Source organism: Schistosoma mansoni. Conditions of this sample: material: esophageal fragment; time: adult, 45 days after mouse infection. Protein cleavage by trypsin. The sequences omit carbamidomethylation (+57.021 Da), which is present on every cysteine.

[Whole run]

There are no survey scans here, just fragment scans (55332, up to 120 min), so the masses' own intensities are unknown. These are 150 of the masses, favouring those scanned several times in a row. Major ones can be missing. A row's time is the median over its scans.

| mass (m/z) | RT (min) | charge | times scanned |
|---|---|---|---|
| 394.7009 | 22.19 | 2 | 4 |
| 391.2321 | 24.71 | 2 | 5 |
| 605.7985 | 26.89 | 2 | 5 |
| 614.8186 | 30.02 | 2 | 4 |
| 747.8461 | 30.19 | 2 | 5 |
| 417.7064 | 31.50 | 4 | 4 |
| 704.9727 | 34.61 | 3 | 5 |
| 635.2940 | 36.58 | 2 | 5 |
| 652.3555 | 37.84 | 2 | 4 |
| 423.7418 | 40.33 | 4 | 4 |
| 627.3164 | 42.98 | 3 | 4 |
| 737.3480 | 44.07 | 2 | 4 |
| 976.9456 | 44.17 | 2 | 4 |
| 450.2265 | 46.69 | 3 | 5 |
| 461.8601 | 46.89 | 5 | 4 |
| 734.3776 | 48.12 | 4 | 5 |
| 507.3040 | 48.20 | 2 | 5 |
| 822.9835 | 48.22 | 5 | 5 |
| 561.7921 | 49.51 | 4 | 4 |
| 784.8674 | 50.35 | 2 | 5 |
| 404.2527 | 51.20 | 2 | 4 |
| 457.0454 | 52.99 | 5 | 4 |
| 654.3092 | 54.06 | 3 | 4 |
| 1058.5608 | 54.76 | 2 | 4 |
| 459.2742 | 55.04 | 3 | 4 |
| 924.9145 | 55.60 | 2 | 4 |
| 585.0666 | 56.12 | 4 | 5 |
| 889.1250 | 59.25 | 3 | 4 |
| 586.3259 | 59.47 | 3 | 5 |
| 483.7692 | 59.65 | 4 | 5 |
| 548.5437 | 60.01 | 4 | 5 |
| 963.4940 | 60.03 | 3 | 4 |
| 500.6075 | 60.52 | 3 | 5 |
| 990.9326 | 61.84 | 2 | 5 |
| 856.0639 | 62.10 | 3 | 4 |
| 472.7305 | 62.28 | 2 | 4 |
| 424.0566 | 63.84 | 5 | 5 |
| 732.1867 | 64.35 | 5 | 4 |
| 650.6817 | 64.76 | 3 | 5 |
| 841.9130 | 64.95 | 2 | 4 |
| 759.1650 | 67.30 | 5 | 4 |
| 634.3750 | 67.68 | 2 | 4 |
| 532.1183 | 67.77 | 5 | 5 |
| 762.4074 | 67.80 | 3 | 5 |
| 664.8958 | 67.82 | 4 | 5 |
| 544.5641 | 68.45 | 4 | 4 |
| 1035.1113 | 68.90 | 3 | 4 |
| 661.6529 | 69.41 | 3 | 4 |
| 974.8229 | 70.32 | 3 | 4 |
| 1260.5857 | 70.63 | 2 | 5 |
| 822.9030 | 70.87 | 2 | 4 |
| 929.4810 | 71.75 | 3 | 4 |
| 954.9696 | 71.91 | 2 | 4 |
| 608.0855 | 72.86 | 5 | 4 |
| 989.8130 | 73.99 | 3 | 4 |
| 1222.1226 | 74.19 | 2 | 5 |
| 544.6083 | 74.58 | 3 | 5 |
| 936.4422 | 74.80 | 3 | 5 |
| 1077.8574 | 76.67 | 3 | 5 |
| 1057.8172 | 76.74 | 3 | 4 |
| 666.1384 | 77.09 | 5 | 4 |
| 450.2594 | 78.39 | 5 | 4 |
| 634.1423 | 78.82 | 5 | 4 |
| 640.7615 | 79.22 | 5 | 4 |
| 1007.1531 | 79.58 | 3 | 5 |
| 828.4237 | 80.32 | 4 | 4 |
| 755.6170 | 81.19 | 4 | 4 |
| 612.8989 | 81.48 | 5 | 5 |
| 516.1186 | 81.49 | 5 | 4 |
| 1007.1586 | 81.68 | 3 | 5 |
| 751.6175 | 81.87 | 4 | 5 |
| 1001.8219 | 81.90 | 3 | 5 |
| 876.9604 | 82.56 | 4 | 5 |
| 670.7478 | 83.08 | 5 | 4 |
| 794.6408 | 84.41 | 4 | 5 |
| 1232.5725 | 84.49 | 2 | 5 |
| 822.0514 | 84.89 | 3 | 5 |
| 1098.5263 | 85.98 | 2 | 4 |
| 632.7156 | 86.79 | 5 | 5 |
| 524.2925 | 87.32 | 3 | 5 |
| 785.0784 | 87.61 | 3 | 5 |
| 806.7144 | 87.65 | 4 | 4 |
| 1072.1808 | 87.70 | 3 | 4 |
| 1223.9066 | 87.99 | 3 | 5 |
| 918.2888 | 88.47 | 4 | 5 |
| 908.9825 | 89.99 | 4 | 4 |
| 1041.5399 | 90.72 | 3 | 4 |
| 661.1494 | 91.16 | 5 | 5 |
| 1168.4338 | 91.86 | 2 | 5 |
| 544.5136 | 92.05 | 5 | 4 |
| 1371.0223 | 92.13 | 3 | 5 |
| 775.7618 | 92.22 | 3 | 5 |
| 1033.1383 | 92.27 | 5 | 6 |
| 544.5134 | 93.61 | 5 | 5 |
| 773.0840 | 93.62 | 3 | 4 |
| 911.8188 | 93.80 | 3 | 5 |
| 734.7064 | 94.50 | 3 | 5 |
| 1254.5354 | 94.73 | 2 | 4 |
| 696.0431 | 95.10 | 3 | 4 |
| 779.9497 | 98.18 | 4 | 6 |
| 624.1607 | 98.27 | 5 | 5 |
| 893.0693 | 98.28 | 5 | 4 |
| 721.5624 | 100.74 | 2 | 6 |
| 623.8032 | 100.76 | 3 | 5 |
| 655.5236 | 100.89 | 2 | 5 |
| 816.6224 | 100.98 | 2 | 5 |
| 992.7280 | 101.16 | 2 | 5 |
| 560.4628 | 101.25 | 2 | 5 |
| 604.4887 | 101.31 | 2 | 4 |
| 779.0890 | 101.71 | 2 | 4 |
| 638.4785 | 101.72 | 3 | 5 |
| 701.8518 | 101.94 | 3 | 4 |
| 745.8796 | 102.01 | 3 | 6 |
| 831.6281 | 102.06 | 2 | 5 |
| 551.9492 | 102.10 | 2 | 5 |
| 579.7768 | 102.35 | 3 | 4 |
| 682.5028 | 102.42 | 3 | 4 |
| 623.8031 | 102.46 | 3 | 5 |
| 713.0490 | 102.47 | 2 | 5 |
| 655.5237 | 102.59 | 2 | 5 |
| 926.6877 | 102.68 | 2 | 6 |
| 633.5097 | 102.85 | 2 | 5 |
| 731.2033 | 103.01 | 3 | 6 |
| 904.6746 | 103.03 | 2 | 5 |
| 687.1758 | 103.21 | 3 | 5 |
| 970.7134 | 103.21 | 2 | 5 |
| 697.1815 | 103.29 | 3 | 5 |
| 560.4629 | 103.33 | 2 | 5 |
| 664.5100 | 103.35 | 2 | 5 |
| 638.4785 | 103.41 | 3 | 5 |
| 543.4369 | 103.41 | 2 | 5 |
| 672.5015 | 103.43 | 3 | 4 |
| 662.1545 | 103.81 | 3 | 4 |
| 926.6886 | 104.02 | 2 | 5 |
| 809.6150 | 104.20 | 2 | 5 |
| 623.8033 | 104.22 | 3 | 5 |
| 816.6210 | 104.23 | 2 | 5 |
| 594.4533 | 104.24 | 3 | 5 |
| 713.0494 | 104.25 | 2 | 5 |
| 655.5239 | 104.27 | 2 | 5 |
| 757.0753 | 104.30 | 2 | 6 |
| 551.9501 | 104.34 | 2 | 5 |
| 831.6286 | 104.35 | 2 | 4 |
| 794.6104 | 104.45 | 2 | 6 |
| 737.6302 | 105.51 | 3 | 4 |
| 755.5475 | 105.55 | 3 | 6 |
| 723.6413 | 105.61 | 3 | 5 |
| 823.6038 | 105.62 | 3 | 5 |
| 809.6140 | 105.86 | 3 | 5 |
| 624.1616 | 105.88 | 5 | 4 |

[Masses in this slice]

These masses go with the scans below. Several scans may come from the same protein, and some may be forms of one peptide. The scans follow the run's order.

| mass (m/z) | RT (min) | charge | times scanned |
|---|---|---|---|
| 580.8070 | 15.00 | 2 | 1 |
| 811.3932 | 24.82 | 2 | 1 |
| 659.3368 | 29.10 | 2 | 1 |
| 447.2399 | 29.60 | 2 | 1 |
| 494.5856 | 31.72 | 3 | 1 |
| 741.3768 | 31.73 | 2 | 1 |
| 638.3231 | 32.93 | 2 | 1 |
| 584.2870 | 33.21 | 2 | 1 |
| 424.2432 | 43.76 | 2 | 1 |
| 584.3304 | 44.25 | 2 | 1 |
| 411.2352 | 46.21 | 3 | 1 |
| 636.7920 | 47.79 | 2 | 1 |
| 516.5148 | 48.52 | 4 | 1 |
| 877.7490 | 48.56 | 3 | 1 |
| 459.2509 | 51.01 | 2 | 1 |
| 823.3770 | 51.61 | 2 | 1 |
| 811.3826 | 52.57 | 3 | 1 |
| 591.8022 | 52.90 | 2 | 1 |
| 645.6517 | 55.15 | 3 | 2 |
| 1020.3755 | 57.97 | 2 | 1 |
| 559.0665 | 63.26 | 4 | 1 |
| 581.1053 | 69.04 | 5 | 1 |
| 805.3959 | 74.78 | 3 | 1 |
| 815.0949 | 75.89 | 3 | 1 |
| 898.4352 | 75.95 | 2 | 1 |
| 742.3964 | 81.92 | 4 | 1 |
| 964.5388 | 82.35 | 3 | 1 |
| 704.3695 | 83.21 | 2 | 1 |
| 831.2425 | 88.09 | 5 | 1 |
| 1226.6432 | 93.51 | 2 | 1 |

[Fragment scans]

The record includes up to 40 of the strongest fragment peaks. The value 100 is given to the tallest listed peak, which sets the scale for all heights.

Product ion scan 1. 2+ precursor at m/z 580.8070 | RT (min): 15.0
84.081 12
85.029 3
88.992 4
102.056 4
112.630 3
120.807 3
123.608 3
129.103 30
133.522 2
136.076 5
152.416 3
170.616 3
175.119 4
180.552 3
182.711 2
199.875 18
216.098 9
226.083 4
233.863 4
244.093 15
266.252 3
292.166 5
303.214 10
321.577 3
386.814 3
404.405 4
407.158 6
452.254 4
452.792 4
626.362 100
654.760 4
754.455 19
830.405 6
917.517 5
Peptide matches:
#1 NEYKPPEKR	99%
Peak labels: 84.081 is Imm-K-NH3 | 102.056 is Imm-E | 136.076 is Imm-Y | 175.119 is y1 | 216.098 is a2 | 226.083 is b2-H2O | 244.093 is b2 | 292.166 is internal YK | 303.214 is y2 | 407.158 is b3 | 452.254 is internal KPPE | 626.362 is y5 | 754.455 is y6 | 917.517 is y7

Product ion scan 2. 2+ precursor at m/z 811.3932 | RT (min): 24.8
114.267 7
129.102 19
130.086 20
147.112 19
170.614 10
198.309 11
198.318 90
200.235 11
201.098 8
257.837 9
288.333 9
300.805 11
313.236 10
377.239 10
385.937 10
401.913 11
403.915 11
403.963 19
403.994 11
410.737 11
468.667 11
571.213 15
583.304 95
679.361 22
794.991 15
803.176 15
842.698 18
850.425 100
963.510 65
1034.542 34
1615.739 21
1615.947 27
Peptide matches:
#1 ASSNNNALGNSSGSTLK	90%
Peak labels: 129.102 is y1-H2O | 130.086 is y1-NH3 | 147.112 is y1 | 571.213 is b6-NH3 | 679.361 is y7 | 850.425 is y9 | 963.510 is y10 | 1034.542 is y11

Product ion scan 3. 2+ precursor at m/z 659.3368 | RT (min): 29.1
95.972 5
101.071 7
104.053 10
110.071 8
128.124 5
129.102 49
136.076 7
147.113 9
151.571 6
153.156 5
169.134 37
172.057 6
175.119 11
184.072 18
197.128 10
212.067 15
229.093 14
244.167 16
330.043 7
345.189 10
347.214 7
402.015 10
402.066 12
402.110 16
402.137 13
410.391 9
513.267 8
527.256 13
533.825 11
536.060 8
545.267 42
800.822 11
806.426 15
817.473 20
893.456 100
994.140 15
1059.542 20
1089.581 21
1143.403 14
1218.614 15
Peptide matches:
#1 NNPVSSSSLSTPK	90%
Peak labels: 129.102 is y1-H2O | 147.113 is y1 | 212.067 is b2-NH3 | 229.093 is b2 | 244.167 is y2 | 806.426 is y8 | 893.456 is y9 | 1089.581 is y11

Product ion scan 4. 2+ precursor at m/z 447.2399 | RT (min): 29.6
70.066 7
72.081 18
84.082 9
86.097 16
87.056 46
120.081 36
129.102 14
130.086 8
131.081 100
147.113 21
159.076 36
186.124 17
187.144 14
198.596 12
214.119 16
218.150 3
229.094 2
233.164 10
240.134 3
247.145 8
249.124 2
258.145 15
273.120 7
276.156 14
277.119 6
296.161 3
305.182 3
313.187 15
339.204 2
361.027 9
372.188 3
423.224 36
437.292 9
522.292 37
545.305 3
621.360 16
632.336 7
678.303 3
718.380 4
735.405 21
Peptide matches:
#1 SANVVFEK	99%
Peak labels: 72.081 is Imm-V | 84.082 is Imm-K-NH3 | 87.056 is Imm-N | 120.081 is Imm-F | 129.102 is y1-H2O | 130.086 is y1-NH3 | 131.081 is a2 | 147.113 is y1 | 159.076 is b2 | 186.124 is internal NV-CO | 214.119 is internal NV | 247.145 is internal VF | 249.124 is internal FE-CO | 258.145 is y2-H2O | 273.120 is b3 | 276.156 is y2 | 277.119 is internal FE | 313.187 is internal NVV | 372.188 is b4 | 423.224 is y3 | 522.292 is y4 | 621.360 is y5 | 718.380 is y6-NH3 | 735.405 is y6

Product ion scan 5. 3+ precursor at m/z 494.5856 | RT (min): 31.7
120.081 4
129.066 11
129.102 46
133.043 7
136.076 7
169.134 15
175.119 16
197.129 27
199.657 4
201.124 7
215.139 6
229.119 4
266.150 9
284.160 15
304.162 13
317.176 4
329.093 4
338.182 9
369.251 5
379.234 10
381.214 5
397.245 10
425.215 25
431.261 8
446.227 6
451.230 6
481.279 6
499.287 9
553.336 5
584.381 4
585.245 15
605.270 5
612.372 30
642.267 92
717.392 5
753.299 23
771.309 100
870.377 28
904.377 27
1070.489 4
Peptide matches:
#1 SKPVSIVEGCSYR	98%
Peak labels: 133.043 is Imm-C(cam) | 136.076 is Imm-Y | 169.134 is internal PV-CO | 175.119 is y1 | 197.129 is internal PV | 201.124 is internal SI | 229.119 is internal VE | 266.150 is internal PVS-H2O | 284.160 is internal PVS | 338.182 is y2 | 397.245 is internal PVSI | 425.215 is y3 | 481.279 is b5-H2O | 499.287 is b5 | 584.381 is a6 | 585.245 is y4 | 612.372 is b6 | 642.267 is y5 | 753.299 is y6-H2O | 771.309 is y6 | 870.377 is y7 | 1070.489 is y9

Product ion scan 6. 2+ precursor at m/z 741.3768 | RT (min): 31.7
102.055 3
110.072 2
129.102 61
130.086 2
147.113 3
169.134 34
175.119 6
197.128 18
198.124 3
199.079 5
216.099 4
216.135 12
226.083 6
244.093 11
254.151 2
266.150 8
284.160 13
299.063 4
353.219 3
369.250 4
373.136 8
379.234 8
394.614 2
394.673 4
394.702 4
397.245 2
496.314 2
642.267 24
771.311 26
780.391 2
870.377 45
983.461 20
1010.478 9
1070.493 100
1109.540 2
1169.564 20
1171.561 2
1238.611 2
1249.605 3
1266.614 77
The same neutral mass as scan 5, in a different charge state and at about the same time. The peaks in common include scan 5's y1, y5, y6, y7 and y9.
Peptide matches:
#1 SKPVSIVEGCSYR	99%
Peak labels: 102.055 is Imm-E | 169.134 is internal PV-CO | 175.119 is y1 | 197.128 is internal PV | 198.124 is b2-H2O | 216.135 is b2 | 266.150 is internal PVS-H2O | 284.160 is internal PVS | 397.245 is internal PVSI | 496.314 is internal PVSIV | 642.267 is y5 | 771.311 is y6 | 870.377 is y7 | 983.461 is y8 | 1070.493 is y9 | 1169.564 is y10 | 1266.614 is y11

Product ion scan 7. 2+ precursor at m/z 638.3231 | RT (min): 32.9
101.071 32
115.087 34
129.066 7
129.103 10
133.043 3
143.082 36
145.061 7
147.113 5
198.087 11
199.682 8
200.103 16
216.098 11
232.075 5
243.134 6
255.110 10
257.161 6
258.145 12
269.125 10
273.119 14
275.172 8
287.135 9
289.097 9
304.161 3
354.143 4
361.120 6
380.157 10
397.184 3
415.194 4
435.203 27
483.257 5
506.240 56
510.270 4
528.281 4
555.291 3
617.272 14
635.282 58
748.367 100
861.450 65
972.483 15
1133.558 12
Peptide matches:
#1 AAGSQLLEACQK	99%
Peak labels: 101.071 is Imm-Q | 115.087 is a2 | 129.066 is internal AG | 129.103 is y1-H2O | 133.043 is Imm-C(cam) | 143.082 is b2 | 145.061 is internal GS | 147.113 is y1 | 198.087 is internal SQ-H2O | 200.103 is b3 | 216.098 is internal SQ | 232.075 is internal AC | 243.134 is internal LE | 255.110 is internal GSQ-H2O | 257.161 is y2-H2O | 258.145 is y2-NH3 | 269.125 is b4-H2O | 273.119 is internal GSQ | 275.172 is y2 | 287.135 is b4 | 289.097 is internal CQ | 361.120 is internal EAC | 397.184 is b5-H2O | 415.194 is b5 | 435.203 is y3 | 506.240 is y4 | 510.270 is b6-H2O | 528.281 is b6 | 617.272 is y5-H2O | 635.282 is y5 | 748.367 is y6 | 861.450 is y7 | 972.483 is y8-NH3 | 1133.558 is y10

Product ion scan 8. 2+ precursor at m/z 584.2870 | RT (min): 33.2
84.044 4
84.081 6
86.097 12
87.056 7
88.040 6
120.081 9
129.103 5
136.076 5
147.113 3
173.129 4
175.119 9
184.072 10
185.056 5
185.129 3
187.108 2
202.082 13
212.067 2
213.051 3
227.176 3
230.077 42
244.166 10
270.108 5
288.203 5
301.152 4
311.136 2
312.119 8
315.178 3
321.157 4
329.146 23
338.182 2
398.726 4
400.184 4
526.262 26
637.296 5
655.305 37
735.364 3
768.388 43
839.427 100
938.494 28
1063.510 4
Peptide matches:
#1 NDVALESTYR	99%
Peak labels: 84.044 is Imm-E-H2O | 86.097 is Imm-L/I | 87.056 is a1 | 88.040 is Imm-D | 136.076 is Imm-Y | 175.119 is y1 | 185.129 is internal AL | 202.082 is a2 | 212.067 is b2-H2O | 213.051 is b2-NH3 | 230.077 is b2 | 301.152 is a3 | 311.136 is b3-H2O | 312.119 is b3-NH3 | 321.157 is y2-NH3 | 329.146 is b3 | 338.182 is y2 | 400.184 is b4 | 526.262 is y4 | 637.296 is y5-H2O | 655.305 is y5 | 768.388 is y6 | 839.427 is y7 | 938.494 is y8

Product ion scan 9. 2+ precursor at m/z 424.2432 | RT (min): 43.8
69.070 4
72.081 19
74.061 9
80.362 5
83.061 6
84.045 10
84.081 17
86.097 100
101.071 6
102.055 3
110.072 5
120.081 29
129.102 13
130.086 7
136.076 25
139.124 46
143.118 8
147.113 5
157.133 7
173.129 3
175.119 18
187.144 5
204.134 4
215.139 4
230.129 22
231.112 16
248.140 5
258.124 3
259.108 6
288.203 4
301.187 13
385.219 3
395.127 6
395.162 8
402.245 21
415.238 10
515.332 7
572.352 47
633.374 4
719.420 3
Peptide matches:
#1 QFGLNIR	99%
Peak labels: 84.045 is Imm-Q-NH3 | 86.097 is Imm-L/I | 101.071 is a1 | 120.081 is Imm-F | 175.119 is y1 | 248.140 is a2 | 258.124 is b2-H2O | 259.108 is b2-NH3 | 288.203 is y2 | 385.219 is y3-NH3 | 402.245 is y3 | 415.238 is precursor-H2O^2+ | 515.332 is y4 | 572.352 is y5 | 719.420 is y6

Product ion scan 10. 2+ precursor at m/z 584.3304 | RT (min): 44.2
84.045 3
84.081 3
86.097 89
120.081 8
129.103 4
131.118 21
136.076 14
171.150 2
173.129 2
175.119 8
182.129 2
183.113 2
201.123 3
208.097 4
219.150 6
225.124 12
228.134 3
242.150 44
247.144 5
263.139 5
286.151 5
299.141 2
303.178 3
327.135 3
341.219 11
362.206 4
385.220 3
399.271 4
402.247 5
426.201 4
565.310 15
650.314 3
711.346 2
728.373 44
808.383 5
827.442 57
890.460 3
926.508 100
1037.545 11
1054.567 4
Peptide matches:
#1 IQVVYYVQR	99%
Peak labels: 84.045 is Imm-Q-NH3 | 86.097 is Imm-L/I | 136.076 is Imm-Y | 175.119 is y1 | 225.124 is b2-NH3 | 228.134 is internal QV | 242.150 is b2 | 263.139 is internal VY | 286.151 is y2-NH3 | 299.141 is internal YY-CO | 303.178 is y2 | 327.135 is internal YY | 341.219 is b3 | 362.206 is internal VVY | 385.220 is y3-NH3 | 402.247 is y3 | 426.201 is internal VYY | 565.310 is y4 | 711.346 is y5-NH3 | 728.373 is y5 | 827.442 is y6 | 926.508 is y7 | 1037.545 is y8-NH3 | 1054.567 is y8

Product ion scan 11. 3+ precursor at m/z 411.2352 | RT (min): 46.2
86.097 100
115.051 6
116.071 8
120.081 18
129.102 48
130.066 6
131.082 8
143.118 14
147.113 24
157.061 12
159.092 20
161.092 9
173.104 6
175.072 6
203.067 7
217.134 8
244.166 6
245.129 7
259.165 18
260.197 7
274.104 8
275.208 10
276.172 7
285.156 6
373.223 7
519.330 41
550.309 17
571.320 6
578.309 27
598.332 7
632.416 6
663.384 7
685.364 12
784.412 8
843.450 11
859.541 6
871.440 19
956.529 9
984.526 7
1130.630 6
Peptide matches:
#1 NIGVDTGTILTK	75%
Peak labels: 86.097 is Imm-L/I | 116.071 is y2-NH3^2+ | 129.102 is y1-H2O | 147.113 is y1 | 274.104 is internal DTG | 285.156 is b3 | 373.223 is y11^3+ | 871.440 is b9 | 984.526 is b10

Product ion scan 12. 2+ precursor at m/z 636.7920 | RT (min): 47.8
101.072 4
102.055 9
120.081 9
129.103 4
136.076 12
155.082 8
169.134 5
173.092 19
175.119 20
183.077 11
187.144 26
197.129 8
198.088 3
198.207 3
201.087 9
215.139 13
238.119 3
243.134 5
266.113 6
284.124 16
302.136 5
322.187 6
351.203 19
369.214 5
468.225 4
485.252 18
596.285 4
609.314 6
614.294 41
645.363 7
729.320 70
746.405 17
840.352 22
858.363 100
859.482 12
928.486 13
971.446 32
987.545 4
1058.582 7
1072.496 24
Peptide matches:
#1 EATLEDEYFR	99%
Peak labels: 102.055 is a1 | 120.081 is Imm-F | 136.076 is Imm-Y | 173.092 is a2 | 175.119 is y1 | 183.077 is b2-H2O | 187.144 is internal TL-CO | 197.129 is internal TL-H2O | 201.087 is b2 | 215.139 is internal TL | 243.134 is internal LE | 284.124 is b3-H2O | 302.136 is b3 | 322.187 is y2 | 468.225 is y3-NH3 | 485.252 is y3 | 596.285 is y4-H2O | 614.294 is y4 | 729.320 is y5 | 840.352 is y6-H2O | 858.363 is y6 | 971.446 is y7 | 1072.496 is y8

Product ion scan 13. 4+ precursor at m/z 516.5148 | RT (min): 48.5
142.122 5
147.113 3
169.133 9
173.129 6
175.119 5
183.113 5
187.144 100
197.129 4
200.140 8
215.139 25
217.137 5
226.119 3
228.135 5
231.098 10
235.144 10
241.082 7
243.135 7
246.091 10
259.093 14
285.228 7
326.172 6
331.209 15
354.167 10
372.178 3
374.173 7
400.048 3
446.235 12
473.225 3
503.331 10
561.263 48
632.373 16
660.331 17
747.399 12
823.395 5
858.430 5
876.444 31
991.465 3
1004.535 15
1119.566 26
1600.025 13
Peptide matches:
#1 TLEEIMNLDKEDESLRK	99%
Peak labels: 147.113 is y1 | 187.144 is a2 | 197.129 is b2-H2O | 200.140 is y3-NH3^2+ | 215.139 is b2 | 228.135 is internal NL | 231.098 is internal EE-CO | 241.082 is internal EE-H2O | 243.135 is internal LE | 246.091 is internal MN | 259.093 is internal EE | 326.172 is b3-H2O | 354.167 is internal LEE-H2O | 372.178 is internal LEE | 374.173 is internal EIM | 473.225 is b4 | 503.331 is y4 | 632.373 is y5 | 747.399 is y6 | 858.430 is y7-H2O | 876.444 is y7 | 1004.535 is y8 | 1119.566 is y9

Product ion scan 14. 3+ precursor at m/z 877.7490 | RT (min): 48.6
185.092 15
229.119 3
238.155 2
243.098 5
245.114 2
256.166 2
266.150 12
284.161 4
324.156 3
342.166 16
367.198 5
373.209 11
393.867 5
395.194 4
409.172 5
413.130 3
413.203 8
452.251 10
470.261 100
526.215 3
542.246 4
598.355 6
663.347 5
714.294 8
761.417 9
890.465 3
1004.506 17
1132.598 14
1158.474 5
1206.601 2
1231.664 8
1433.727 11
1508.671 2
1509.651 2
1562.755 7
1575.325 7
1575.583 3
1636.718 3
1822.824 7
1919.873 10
Peptide matches:
#1 [Acetyl]-AEPSVEEGDLESDVKNEYKPPEK	99%
Peak labels: 185.092 is internal PS | 229.119 is internal VE | 243.098 is b2 | 266.150 is internal PSV-H2O | 284.161 is internal PSV | 324.156 is internal PPE | 373.209 is y3 | 409.172 is b4-H2O | 413.203 is internal EPSV | 452.251 is y4-H2O | 470.261 is y4 | 542.246 is internal PSVEE | 598.355 is y5 | 761.417 is y6 | 890.465 is y7 | 1004.506 is y8 | 1132.598 is y9 | 1231.664 is y10 | 1433.727 is y12 | 1562.755 is y13

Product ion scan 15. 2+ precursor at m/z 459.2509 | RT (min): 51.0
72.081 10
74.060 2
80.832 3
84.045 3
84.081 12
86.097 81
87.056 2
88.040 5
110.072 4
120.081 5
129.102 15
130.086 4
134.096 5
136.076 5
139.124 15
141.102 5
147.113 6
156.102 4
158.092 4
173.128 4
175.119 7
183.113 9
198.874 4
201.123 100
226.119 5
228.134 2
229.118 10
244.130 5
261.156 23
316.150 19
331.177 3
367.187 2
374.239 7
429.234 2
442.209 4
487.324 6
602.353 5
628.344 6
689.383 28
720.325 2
Peptide matches:
#1 DLSDLINK	99%
Peak labels: 84.081 is Imm-K-NH3 | 86.097 is Imm-L/I | 87.056 is Imm-N | 88.040 is a1 | 129.102 is y1-H2O | 130.086 is y1-NH3 | 147.113 is y1 | 201.123 is a2 | 228.134 is internal IN | 229.118 is b2 | 244.130 is y2-NH3 | 261.156 is y2 | 316.150 is b3 | 374.239 is y3 | 429.234 is internal LSDL | 487.324 is y4 | 602.353 is y5 | 689.383 is y6

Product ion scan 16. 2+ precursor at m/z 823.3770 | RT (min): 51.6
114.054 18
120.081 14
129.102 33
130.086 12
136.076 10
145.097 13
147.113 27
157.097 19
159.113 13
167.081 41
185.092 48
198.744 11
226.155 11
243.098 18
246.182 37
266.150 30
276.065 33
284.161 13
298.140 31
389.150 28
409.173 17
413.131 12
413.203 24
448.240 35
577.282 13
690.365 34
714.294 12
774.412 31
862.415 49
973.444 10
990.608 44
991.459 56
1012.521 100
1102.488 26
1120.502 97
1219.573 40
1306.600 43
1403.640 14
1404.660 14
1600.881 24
Compared with scan 14, this peptide measures about 985.49 Da lighter. Recurring here: that scan's b2. Shifted by that mass: that scan's y9 to 147.113 (y1 here), y10 to 246.182 (y2 here), y12 to 448.240 (y4 here), y13 to 577.282 (y5 here).
Peptide matches:
#1 [Acetyl]-AEPSVEEGDLESDVK	99%
Peak labels: 114.054 is b1 | 129.102 is y1-H2O | 130.086 is y1-NH3 | 147.113 is y1 | 157.097 is internal PS-CO | 167.081 is internal PS-H2O | 185.092 is internal PS | 243.098 is b2 | 246.182 is y2 | 266.150 is internal PSV-H2O | 284.161 is internal PSV | 409.173 is b4-H2O | 413.203 is internal EPSV | 448.240 is y4 | 577.282 is y5 | 690.365 is y6 | 862.415 is y8 | 973.444 is y9-H2O | 991.459 is y9 | 1102.488 is y10-H2O | 1120.502 is y10 | 1219.573 is y11 | 1306.600 is y12 | 1403.640 is y13

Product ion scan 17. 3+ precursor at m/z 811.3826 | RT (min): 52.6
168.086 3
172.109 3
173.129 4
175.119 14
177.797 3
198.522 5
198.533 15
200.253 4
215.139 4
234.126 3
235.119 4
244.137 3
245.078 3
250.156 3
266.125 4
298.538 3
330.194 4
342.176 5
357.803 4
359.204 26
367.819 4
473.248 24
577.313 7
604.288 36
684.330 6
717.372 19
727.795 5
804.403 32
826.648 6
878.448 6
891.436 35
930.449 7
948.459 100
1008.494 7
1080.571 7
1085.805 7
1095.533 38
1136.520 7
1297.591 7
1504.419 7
Peptide matches:
#1 LPHQTPGFEESNFGSSLMNPSR	99%
Peak labels: 175.119 is y1 | 235.119 is internal PH | 244.137 is y2-H2O | 266.125 is internal HQ | 330.194 is b3-H2O | 342.176 is y3-NH3 | 359.204 is y3 | 473.248 is y4 | 577.313 is b5 | 604.288 is y5 | 717.372 is y6 | 804.403 is y7 | 878.448 is b8 | 891.436 is y8 | 930.449 is y9-H2O | 948.459 is y9 | 1095.533 is y10

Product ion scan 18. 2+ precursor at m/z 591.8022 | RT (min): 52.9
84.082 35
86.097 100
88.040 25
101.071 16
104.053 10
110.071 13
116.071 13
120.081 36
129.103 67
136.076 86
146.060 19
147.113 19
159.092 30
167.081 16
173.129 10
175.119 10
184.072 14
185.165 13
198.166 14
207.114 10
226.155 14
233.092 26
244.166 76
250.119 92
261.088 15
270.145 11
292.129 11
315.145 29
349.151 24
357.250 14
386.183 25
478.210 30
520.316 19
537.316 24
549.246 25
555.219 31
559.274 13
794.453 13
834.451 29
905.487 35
Peptide matches:
#1 NYAWQYLPK	99%
Peak labels: 84.082 is Imm-K-NH3 | 86.097 is Imm-L/I | 101.071 is Imm-Q | 129.103 is y1-H2O | 136.076 is Imm-Y | 147.113 is y1 | 159.092 is Imm-W | 226.155 is y2-H2O | 244.166 is y2 | 250.119 is a2 | 261.088 is b2-NH3 | 292.129 is internal QY | 315.145 is internal WQ | 349.151 is b3 | 357.250 is y3 | 386.183 is internal AWQ | 478.210 is internal WQY | 520.316 is y4 | 549.246 is internal YAWQ | 834.451 is y6 | 905.487 is y7

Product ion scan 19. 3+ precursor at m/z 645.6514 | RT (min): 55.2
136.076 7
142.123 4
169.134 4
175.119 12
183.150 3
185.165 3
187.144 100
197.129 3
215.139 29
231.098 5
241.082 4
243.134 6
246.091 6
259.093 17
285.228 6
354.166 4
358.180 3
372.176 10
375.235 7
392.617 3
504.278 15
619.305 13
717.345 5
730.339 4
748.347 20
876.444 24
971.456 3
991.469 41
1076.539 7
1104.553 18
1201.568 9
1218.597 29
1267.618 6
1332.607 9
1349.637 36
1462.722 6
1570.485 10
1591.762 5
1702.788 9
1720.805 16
Compared with scan 13, this peptide measures about 128.10 Da lighter. Recurring here: that scan's b2. Moved by the same mass: that scan's y4 to 375.235 (y3 here), y5 to 504.278 (y4 here), y6 to 619.305 (y5 here), y7 to 748.347 (y6 here), y8 to 876.444 (y7 here).
Peptide matches:
#1 TLEEIMNLDKEDESLR	99%
Peak labels: 175.119 is y1 | 187.144 is a2 | 197.129 is b2-H2O | 215.139 is b2 | 231.098 is internal EE-CO | 241.082 is internal EE-H2O | 243.134 is internal LE | 246.091 is internal MN | 259.093 is internal EE | 354.166 is internal LEE-H2O | 372.176 is internal LEE | 375.235 is y3 | 504.278 is y4 | 619.305 is y5 | 717.345 is b6 | 730.339 is y6-H2O | 748.347 is y6 | 876.444 is y7 | 991.469 is y8 | 1104.553 is y9 | 1201.568 is y10-NH3 | 1218.597 is y10 | 1332.607 is y11-NH3 | 1349.637 is y11 | 1462.722 is y12 | 1591.762 is y13 | 1702.788 is y14-H2O | 1720.805 is y14

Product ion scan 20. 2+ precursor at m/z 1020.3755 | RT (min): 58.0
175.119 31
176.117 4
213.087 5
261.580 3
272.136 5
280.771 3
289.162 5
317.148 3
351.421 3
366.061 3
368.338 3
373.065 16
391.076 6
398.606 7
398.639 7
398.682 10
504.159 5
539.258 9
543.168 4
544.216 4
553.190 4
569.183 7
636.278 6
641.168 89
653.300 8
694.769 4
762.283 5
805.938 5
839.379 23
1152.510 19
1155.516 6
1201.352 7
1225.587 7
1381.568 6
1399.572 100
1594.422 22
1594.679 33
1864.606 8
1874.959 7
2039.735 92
Peptide matches: unidentified

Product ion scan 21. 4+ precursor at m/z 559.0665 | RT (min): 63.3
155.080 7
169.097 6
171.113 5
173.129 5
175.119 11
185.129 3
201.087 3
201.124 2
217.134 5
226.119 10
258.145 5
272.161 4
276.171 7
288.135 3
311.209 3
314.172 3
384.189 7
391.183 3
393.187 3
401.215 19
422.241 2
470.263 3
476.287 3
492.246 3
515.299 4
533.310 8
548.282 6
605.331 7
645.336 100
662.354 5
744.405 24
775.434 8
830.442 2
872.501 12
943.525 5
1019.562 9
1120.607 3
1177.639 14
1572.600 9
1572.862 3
Peptide matches:
#1 YKEALLGPALGTFKVPFPER	98%
Peak labels: 169.097 is internal PA | 171.113 is internal LG | 175.119 is y1 | 185.129 is internal AL | 201.087 is internal EA | 226.119 is internal GPA | 258.145 is internal KE | 272.161 is internal LGT | 276.171 is internal FK | 314.172 is internal EAL | 384.189 is y3-NH3 | 401.215 is y3 | 476.287 is internal TFKV | 492.246 is b4 | 548.282 is y4 | 605.331 is b5 | 645.336 is y5 | 744.405 is y6 | 775.434 is b7 | 943.525 is b9 | 1019.562 is y8 | 1120.607 is y9 | 1177.639 is y10

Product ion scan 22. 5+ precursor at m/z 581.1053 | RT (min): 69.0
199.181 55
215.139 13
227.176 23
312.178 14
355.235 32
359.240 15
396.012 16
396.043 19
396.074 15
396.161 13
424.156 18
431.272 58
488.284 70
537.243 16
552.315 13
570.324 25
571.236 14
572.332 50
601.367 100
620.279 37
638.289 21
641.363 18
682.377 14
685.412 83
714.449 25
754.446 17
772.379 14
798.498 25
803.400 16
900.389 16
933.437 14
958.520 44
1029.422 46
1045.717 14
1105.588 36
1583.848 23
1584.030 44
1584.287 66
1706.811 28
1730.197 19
Peptide matches:
#1 LAGLSGALAVIASAYGAHGFRDEQDKQR	90%
Peak labels: 355.235 is b4 | 431.272 is y3 | 552.315 is b7-H2O | 570.324 is b7 | 754.446 is b9 | 772.379 is y13^2+ | 803.400 is y6 | 1706.811 is y14

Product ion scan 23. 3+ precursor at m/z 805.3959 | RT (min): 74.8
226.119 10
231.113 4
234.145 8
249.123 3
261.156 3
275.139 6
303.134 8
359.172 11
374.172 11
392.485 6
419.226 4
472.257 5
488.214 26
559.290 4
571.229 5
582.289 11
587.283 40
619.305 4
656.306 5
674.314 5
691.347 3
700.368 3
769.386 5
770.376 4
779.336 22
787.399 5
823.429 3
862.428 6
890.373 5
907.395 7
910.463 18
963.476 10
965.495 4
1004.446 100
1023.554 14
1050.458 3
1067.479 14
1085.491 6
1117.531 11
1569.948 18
Peptide matches:
#1 FTYPFNIDSIVLPQCNAAESK	90%
Peak labels: 226.119 is internal PQ | 231.113 is b2-H2O | 234.145 is y2 | 249.123 is b2 | 359.172 is internal PFN | 472.257 is internal PFNI | 571.229 is internal PQCNA | 587.283 is internal PFNID | 619.305 is y6 | 656.306 is b5 | 674.314 is internal PFNIDS | 779.336 is y7 | 890.373 is y8-NH3 | 907.395 is y8 | 1004.446 is y9 | 1067.479 is b9-H2O | 1085.491 is b9 | 1117.531 is y10

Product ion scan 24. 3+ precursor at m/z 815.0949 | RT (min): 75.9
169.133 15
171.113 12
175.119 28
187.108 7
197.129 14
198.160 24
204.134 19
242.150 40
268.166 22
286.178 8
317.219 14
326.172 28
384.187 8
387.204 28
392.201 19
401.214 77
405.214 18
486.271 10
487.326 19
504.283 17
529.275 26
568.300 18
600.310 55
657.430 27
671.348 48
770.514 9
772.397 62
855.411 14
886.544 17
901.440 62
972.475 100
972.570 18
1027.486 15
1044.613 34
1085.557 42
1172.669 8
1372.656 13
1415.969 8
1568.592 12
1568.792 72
Peptide matches:
#1 VAAIGDGGNDVGMIQASDLGLGLLGK at M+2	30%
#2 VAAIGDGGN[Deamidated]DVGMIQASDLGLGLLGK at M+1	30%
#3 VAAIGDGGNDVGMIQ[Deamidated]ASDLGLGLLGK at M+1	25%
Peak labels (best match): 171.113 is b2 | 187.108 is y2-NH3 | 204.134 is y2 | 242.150 is b3 | 317.219 is y3 | 487.326 is y5 | 657.430 is y7 | 770.514 is y8 | 972.570 is y10

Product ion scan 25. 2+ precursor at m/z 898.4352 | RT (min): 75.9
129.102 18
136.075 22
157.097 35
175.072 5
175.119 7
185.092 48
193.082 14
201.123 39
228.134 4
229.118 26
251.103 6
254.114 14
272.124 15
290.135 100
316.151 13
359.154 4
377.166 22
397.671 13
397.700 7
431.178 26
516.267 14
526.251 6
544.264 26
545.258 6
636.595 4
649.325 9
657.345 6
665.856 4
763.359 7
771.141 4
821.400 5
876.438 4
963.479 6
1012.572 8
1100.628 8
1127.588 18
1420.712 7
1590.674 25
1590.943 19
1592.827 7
Peptide matches:
#1 DLSDLINKLDYESPSS	99%
Peak labels: 136.075 is Imm-Y | 157.097 is internal SP-CO | 175.072 is y2-H2O | 185.092 is internal SP | 193.082 is y2 | 201.123 is a2 | 228.134 is internal IN | 229.118 is b2 | 272.124 is y3-H2O | 290.135 is y3 | 316.151 is b3 | 359.154 is y4-H2O | 377.166 is y4 | 431.178 is b4 | 516.267 is a5 | 526.251 is b5-H2O | 544.264 is b5 | 657.345 is b6 | 1012.572 is b9 | 1127.588 is b10

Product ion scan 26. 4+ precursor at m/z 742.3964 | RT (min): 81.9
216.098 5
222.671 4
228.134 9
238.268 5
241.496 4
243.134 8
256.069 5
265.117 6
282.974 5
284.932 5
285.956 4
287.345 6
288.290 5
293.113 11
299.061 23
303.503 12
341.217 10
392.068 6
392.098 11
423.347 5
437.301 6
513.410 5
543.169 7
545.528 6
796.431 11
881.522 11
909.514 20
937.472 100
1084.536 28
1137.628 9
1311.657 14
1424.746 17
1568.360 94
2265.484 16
Peptide matches:
#1 LRLPNDSLVEYEILNLFPFSSESKR	90%
Peak labels: 228.134 is internal LN | 243.134 is internal EI | 265.117 is internal EY-CO | 293.113 is internal EY | 341.217 is internal ILN | 796.431 is b7 | 881.522 is a8 | 909.514 is b8 | 937.472 is y8 | 1084.536 is y9 | 1137.628 is b10 | 1311.657 is y11 | 1424.746 is y12

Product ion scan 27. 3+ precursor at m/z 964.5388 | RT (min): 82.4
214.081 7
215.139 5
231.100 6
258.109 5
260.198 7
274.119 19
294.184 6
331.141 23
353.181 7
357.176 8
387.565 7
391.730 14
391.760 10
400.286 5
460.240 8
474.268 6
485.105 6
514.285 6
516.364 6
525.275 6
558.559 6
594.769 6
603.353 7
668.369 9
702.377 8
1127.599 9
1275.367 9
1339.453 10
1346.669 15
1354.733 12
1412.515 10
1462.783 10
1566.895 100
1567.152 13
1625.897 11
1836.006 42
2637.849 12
Peptide matches:
#1 SWGVLGITEIPLTGLVQSATVTHVGDLK	90%
Peak labels: 260.198 is y2 | 274.119 is b2 | 331.141 is b3 | 514.285 is y5-NH3 | 525.275 is b5-H2O | 668.369 is y6 | 1127.599 is y11 | 1354.733 is y13 | 1625.897 is y16 | 1836.006 is y18

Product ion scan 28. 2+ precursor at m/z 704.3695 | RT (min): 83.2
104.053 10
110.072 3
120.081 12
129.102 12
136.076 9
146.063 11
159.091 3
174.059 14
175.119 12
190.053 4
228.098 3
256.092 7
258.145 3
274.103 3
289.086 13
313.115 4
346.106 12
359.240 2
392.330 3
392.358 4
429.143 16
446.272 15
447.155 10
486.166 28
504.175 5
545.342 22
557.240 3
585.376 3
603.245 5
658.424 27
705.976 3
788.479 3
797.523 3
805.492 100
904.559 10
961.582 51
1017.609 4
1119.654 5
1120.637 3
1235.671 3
Peptide matches: unknown

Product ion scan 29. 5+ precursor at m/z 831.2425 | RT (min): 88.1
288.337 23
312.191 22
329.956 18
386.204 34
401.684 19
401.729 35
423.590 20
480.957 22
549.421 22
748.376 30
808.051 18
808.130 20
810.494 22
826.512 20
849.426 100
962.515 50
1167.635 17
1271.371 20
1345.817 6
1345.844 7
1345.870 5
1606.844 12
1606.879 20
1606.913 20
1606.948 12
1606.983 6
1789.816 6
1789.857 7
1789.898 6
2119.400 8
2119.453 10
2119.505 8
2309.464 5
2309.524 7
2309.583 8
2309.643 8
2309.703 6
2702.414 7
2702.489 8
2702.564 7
Peptide matches: none found

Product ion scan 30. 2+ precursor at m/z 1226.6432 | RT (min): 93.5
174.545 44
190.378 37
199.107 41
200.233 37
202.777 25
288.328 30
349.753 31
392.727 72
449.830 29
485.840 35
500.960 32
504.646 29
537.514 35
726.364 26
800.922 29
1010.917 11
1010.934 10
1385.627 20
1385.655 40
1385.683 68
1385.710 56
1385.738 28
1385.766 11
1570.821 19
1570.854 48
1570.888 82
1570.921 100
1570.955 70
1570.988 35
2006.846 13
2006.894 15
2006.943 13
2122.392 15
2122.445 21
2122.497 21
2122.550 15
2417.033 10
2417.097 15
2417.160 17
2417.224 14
Peptide matches: unidentified

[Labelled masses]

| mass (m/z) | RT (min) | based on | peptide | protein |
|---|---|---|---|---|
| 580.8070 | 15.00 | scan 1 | NEYKPPEKR | Rho GDP-dissociation inhibitor-related (G4VK76) |
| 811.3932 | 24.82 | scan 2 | ASSNNNALGNSSGSTLK | Putative cc2d1b protein (G4VPR4) |
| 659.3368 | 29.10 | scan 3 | NNPVSSSSLSTPK | Putative cc2d1b protein (G4VPR4) |
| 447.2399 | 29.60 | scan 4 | SANVVFEK | Rho GDP-dissociation inhibitor-related (G4VK76) |
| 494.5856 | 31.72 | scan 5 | SKPVSIVEGCSYR | Rho GDP-dissociation inhibitor-related (G4VK76) |
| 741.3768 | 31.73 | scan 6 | SKPVSIVEGCSYR | Rho GDP-dissociation inhibitor-related (G4VK76) |
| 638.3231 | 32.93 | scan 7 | AAGSQLLEACQK | Macro domain-containing protein (G4V946) |
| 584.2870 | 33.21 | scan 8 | NDVALESTYR | Macro domain-containing protein (G4V946) |
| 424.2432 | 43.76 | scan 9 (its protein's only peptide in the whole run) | QFGLNIR | Synapse formation protein (G4VSB8) (rests on one peptide) |
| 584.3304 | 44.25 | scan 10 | IQVVYYVQR | Rho GDP-dissociation inhibitor-related (G4VK76) |
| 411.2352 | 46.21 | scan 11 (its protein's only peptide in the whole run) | NIGVDTGTILTK (uncertain) | Guanylate cyclase (A0A3Q0KIQ1), if the peptide is right (rests on one peptide) |
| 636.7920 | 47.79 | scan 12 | EATLEDEYFR | ATPase inhibitor-like protein trans-spliced (Q26549) |
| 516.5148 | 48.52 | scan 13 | TLEEIMNLDKEDESLRK | Rho GDP-dissociation inhibitor-related (G4VK76) |
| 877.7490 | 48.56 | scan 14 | [Acetyl]-AEPSVEEGDLESDVKNEYKPPEK | Rho GDP-dissociation inhibitor-related (G4VK76) |
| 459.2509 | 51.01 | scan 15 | DLSDLINK | Hypotheticial protein (A0A5K4F7B5) |
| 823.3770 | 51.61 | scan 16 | [Acetyl]-AEPSVEEGDLESDVK | Rho GDP-dissociation inhibitor-related (G4VK76) |
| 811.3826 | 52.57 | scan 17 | LPHQTPGFEESNFGSSLMNPSR | Putative cc2d1b protein (G4VPR4) |
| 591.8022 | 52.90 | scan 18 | NYAWQYLPK | NADH dehydrogenase [ubiquinone] 1 beta subcomplex subunit 3 (G4VBY8) |
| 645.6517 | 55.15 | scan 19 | TLEEIMNLDKEDESLR | Rho GDP-dissociation inhibitor-related (G4VK76) |
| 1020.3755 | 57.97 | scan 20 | not assigned | - |
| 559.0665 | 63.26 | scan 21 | YKEALLGPALGTFKVPFPER | Rho GDP-dissociation inhibitor-related (G4VK76) |
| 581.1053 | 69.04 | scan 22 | LAGLSGALAVIASAYGAHGFRDEQDKQR | Transmembrane protein 256 homolog (G4VS51) |
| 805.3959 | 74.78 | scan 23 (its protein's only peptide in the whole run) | FTYPFNIDSIVLPQCNAAESK | Putative synaptophysin/synaptoporin (G4VJM9) (rests on one peptide) |
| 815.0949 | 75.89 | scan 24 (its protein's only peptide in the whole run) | VAAIGDGGNDVGMIQASDLGLGLLGK at M+2 (uncertain) | Phospholipid-transporting ATPase (A0A3Q0KJ05) (rests on one peptide) |
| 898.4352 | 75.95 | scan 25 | DLSDLINKLDYESPSS | Hypotheticial protein (A0A5K4F7B5) |
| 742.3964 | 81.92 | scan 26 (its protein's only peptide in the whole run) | LRLPNDSLVEYEILNLFPFSSESKR | Phospholipid-transporting ATPase (A0A3Q0KJ05) (rests on one peptide) |
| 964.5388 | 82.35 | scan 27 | SWGVLGITEIPLTGLVQSATVTHVGDLK | Putative cc2d1b protein (G4VPR4) |
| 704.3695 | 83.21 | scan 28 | not assigned | - |
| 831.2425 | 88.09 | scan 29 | not assigned | - |
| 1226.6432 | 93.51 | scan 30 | not assigned | - |

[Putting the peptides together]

- Scans 1, 4, 5, 6, 10, 13, 14, 16, 19 and 21: 9 peptides of Rho GDP-dissociation inhibitor-related (G4VK76). These scans cover residues 2-70 and 94-115 of its 200 residues.
- Scans 2, 3, 17 and 27: 4 peptides of Putative cc2d1b protein (G4VPR4). These scans cover residues 112-133, 208-224, 715-742 and 797-809 of its 880 residues.
- Scans 7 and 8: 2 peptides of Macro domain-containing protein (G4V946). These scans cover residues 65-76 and 108-117 of its 194 residues.
- Scans 15 and 25: 2 peptides of Hypotheticial protein (A0A5K4F7B5). These scans cover residues 65-80 of its 112 residues.
- Scans 24 and 26: 2 peptides of Phospholipid-transporting ATPase (A0A3Q0KJ05). These scans cover residues 549-573 and 803-828 of its 1069 residues.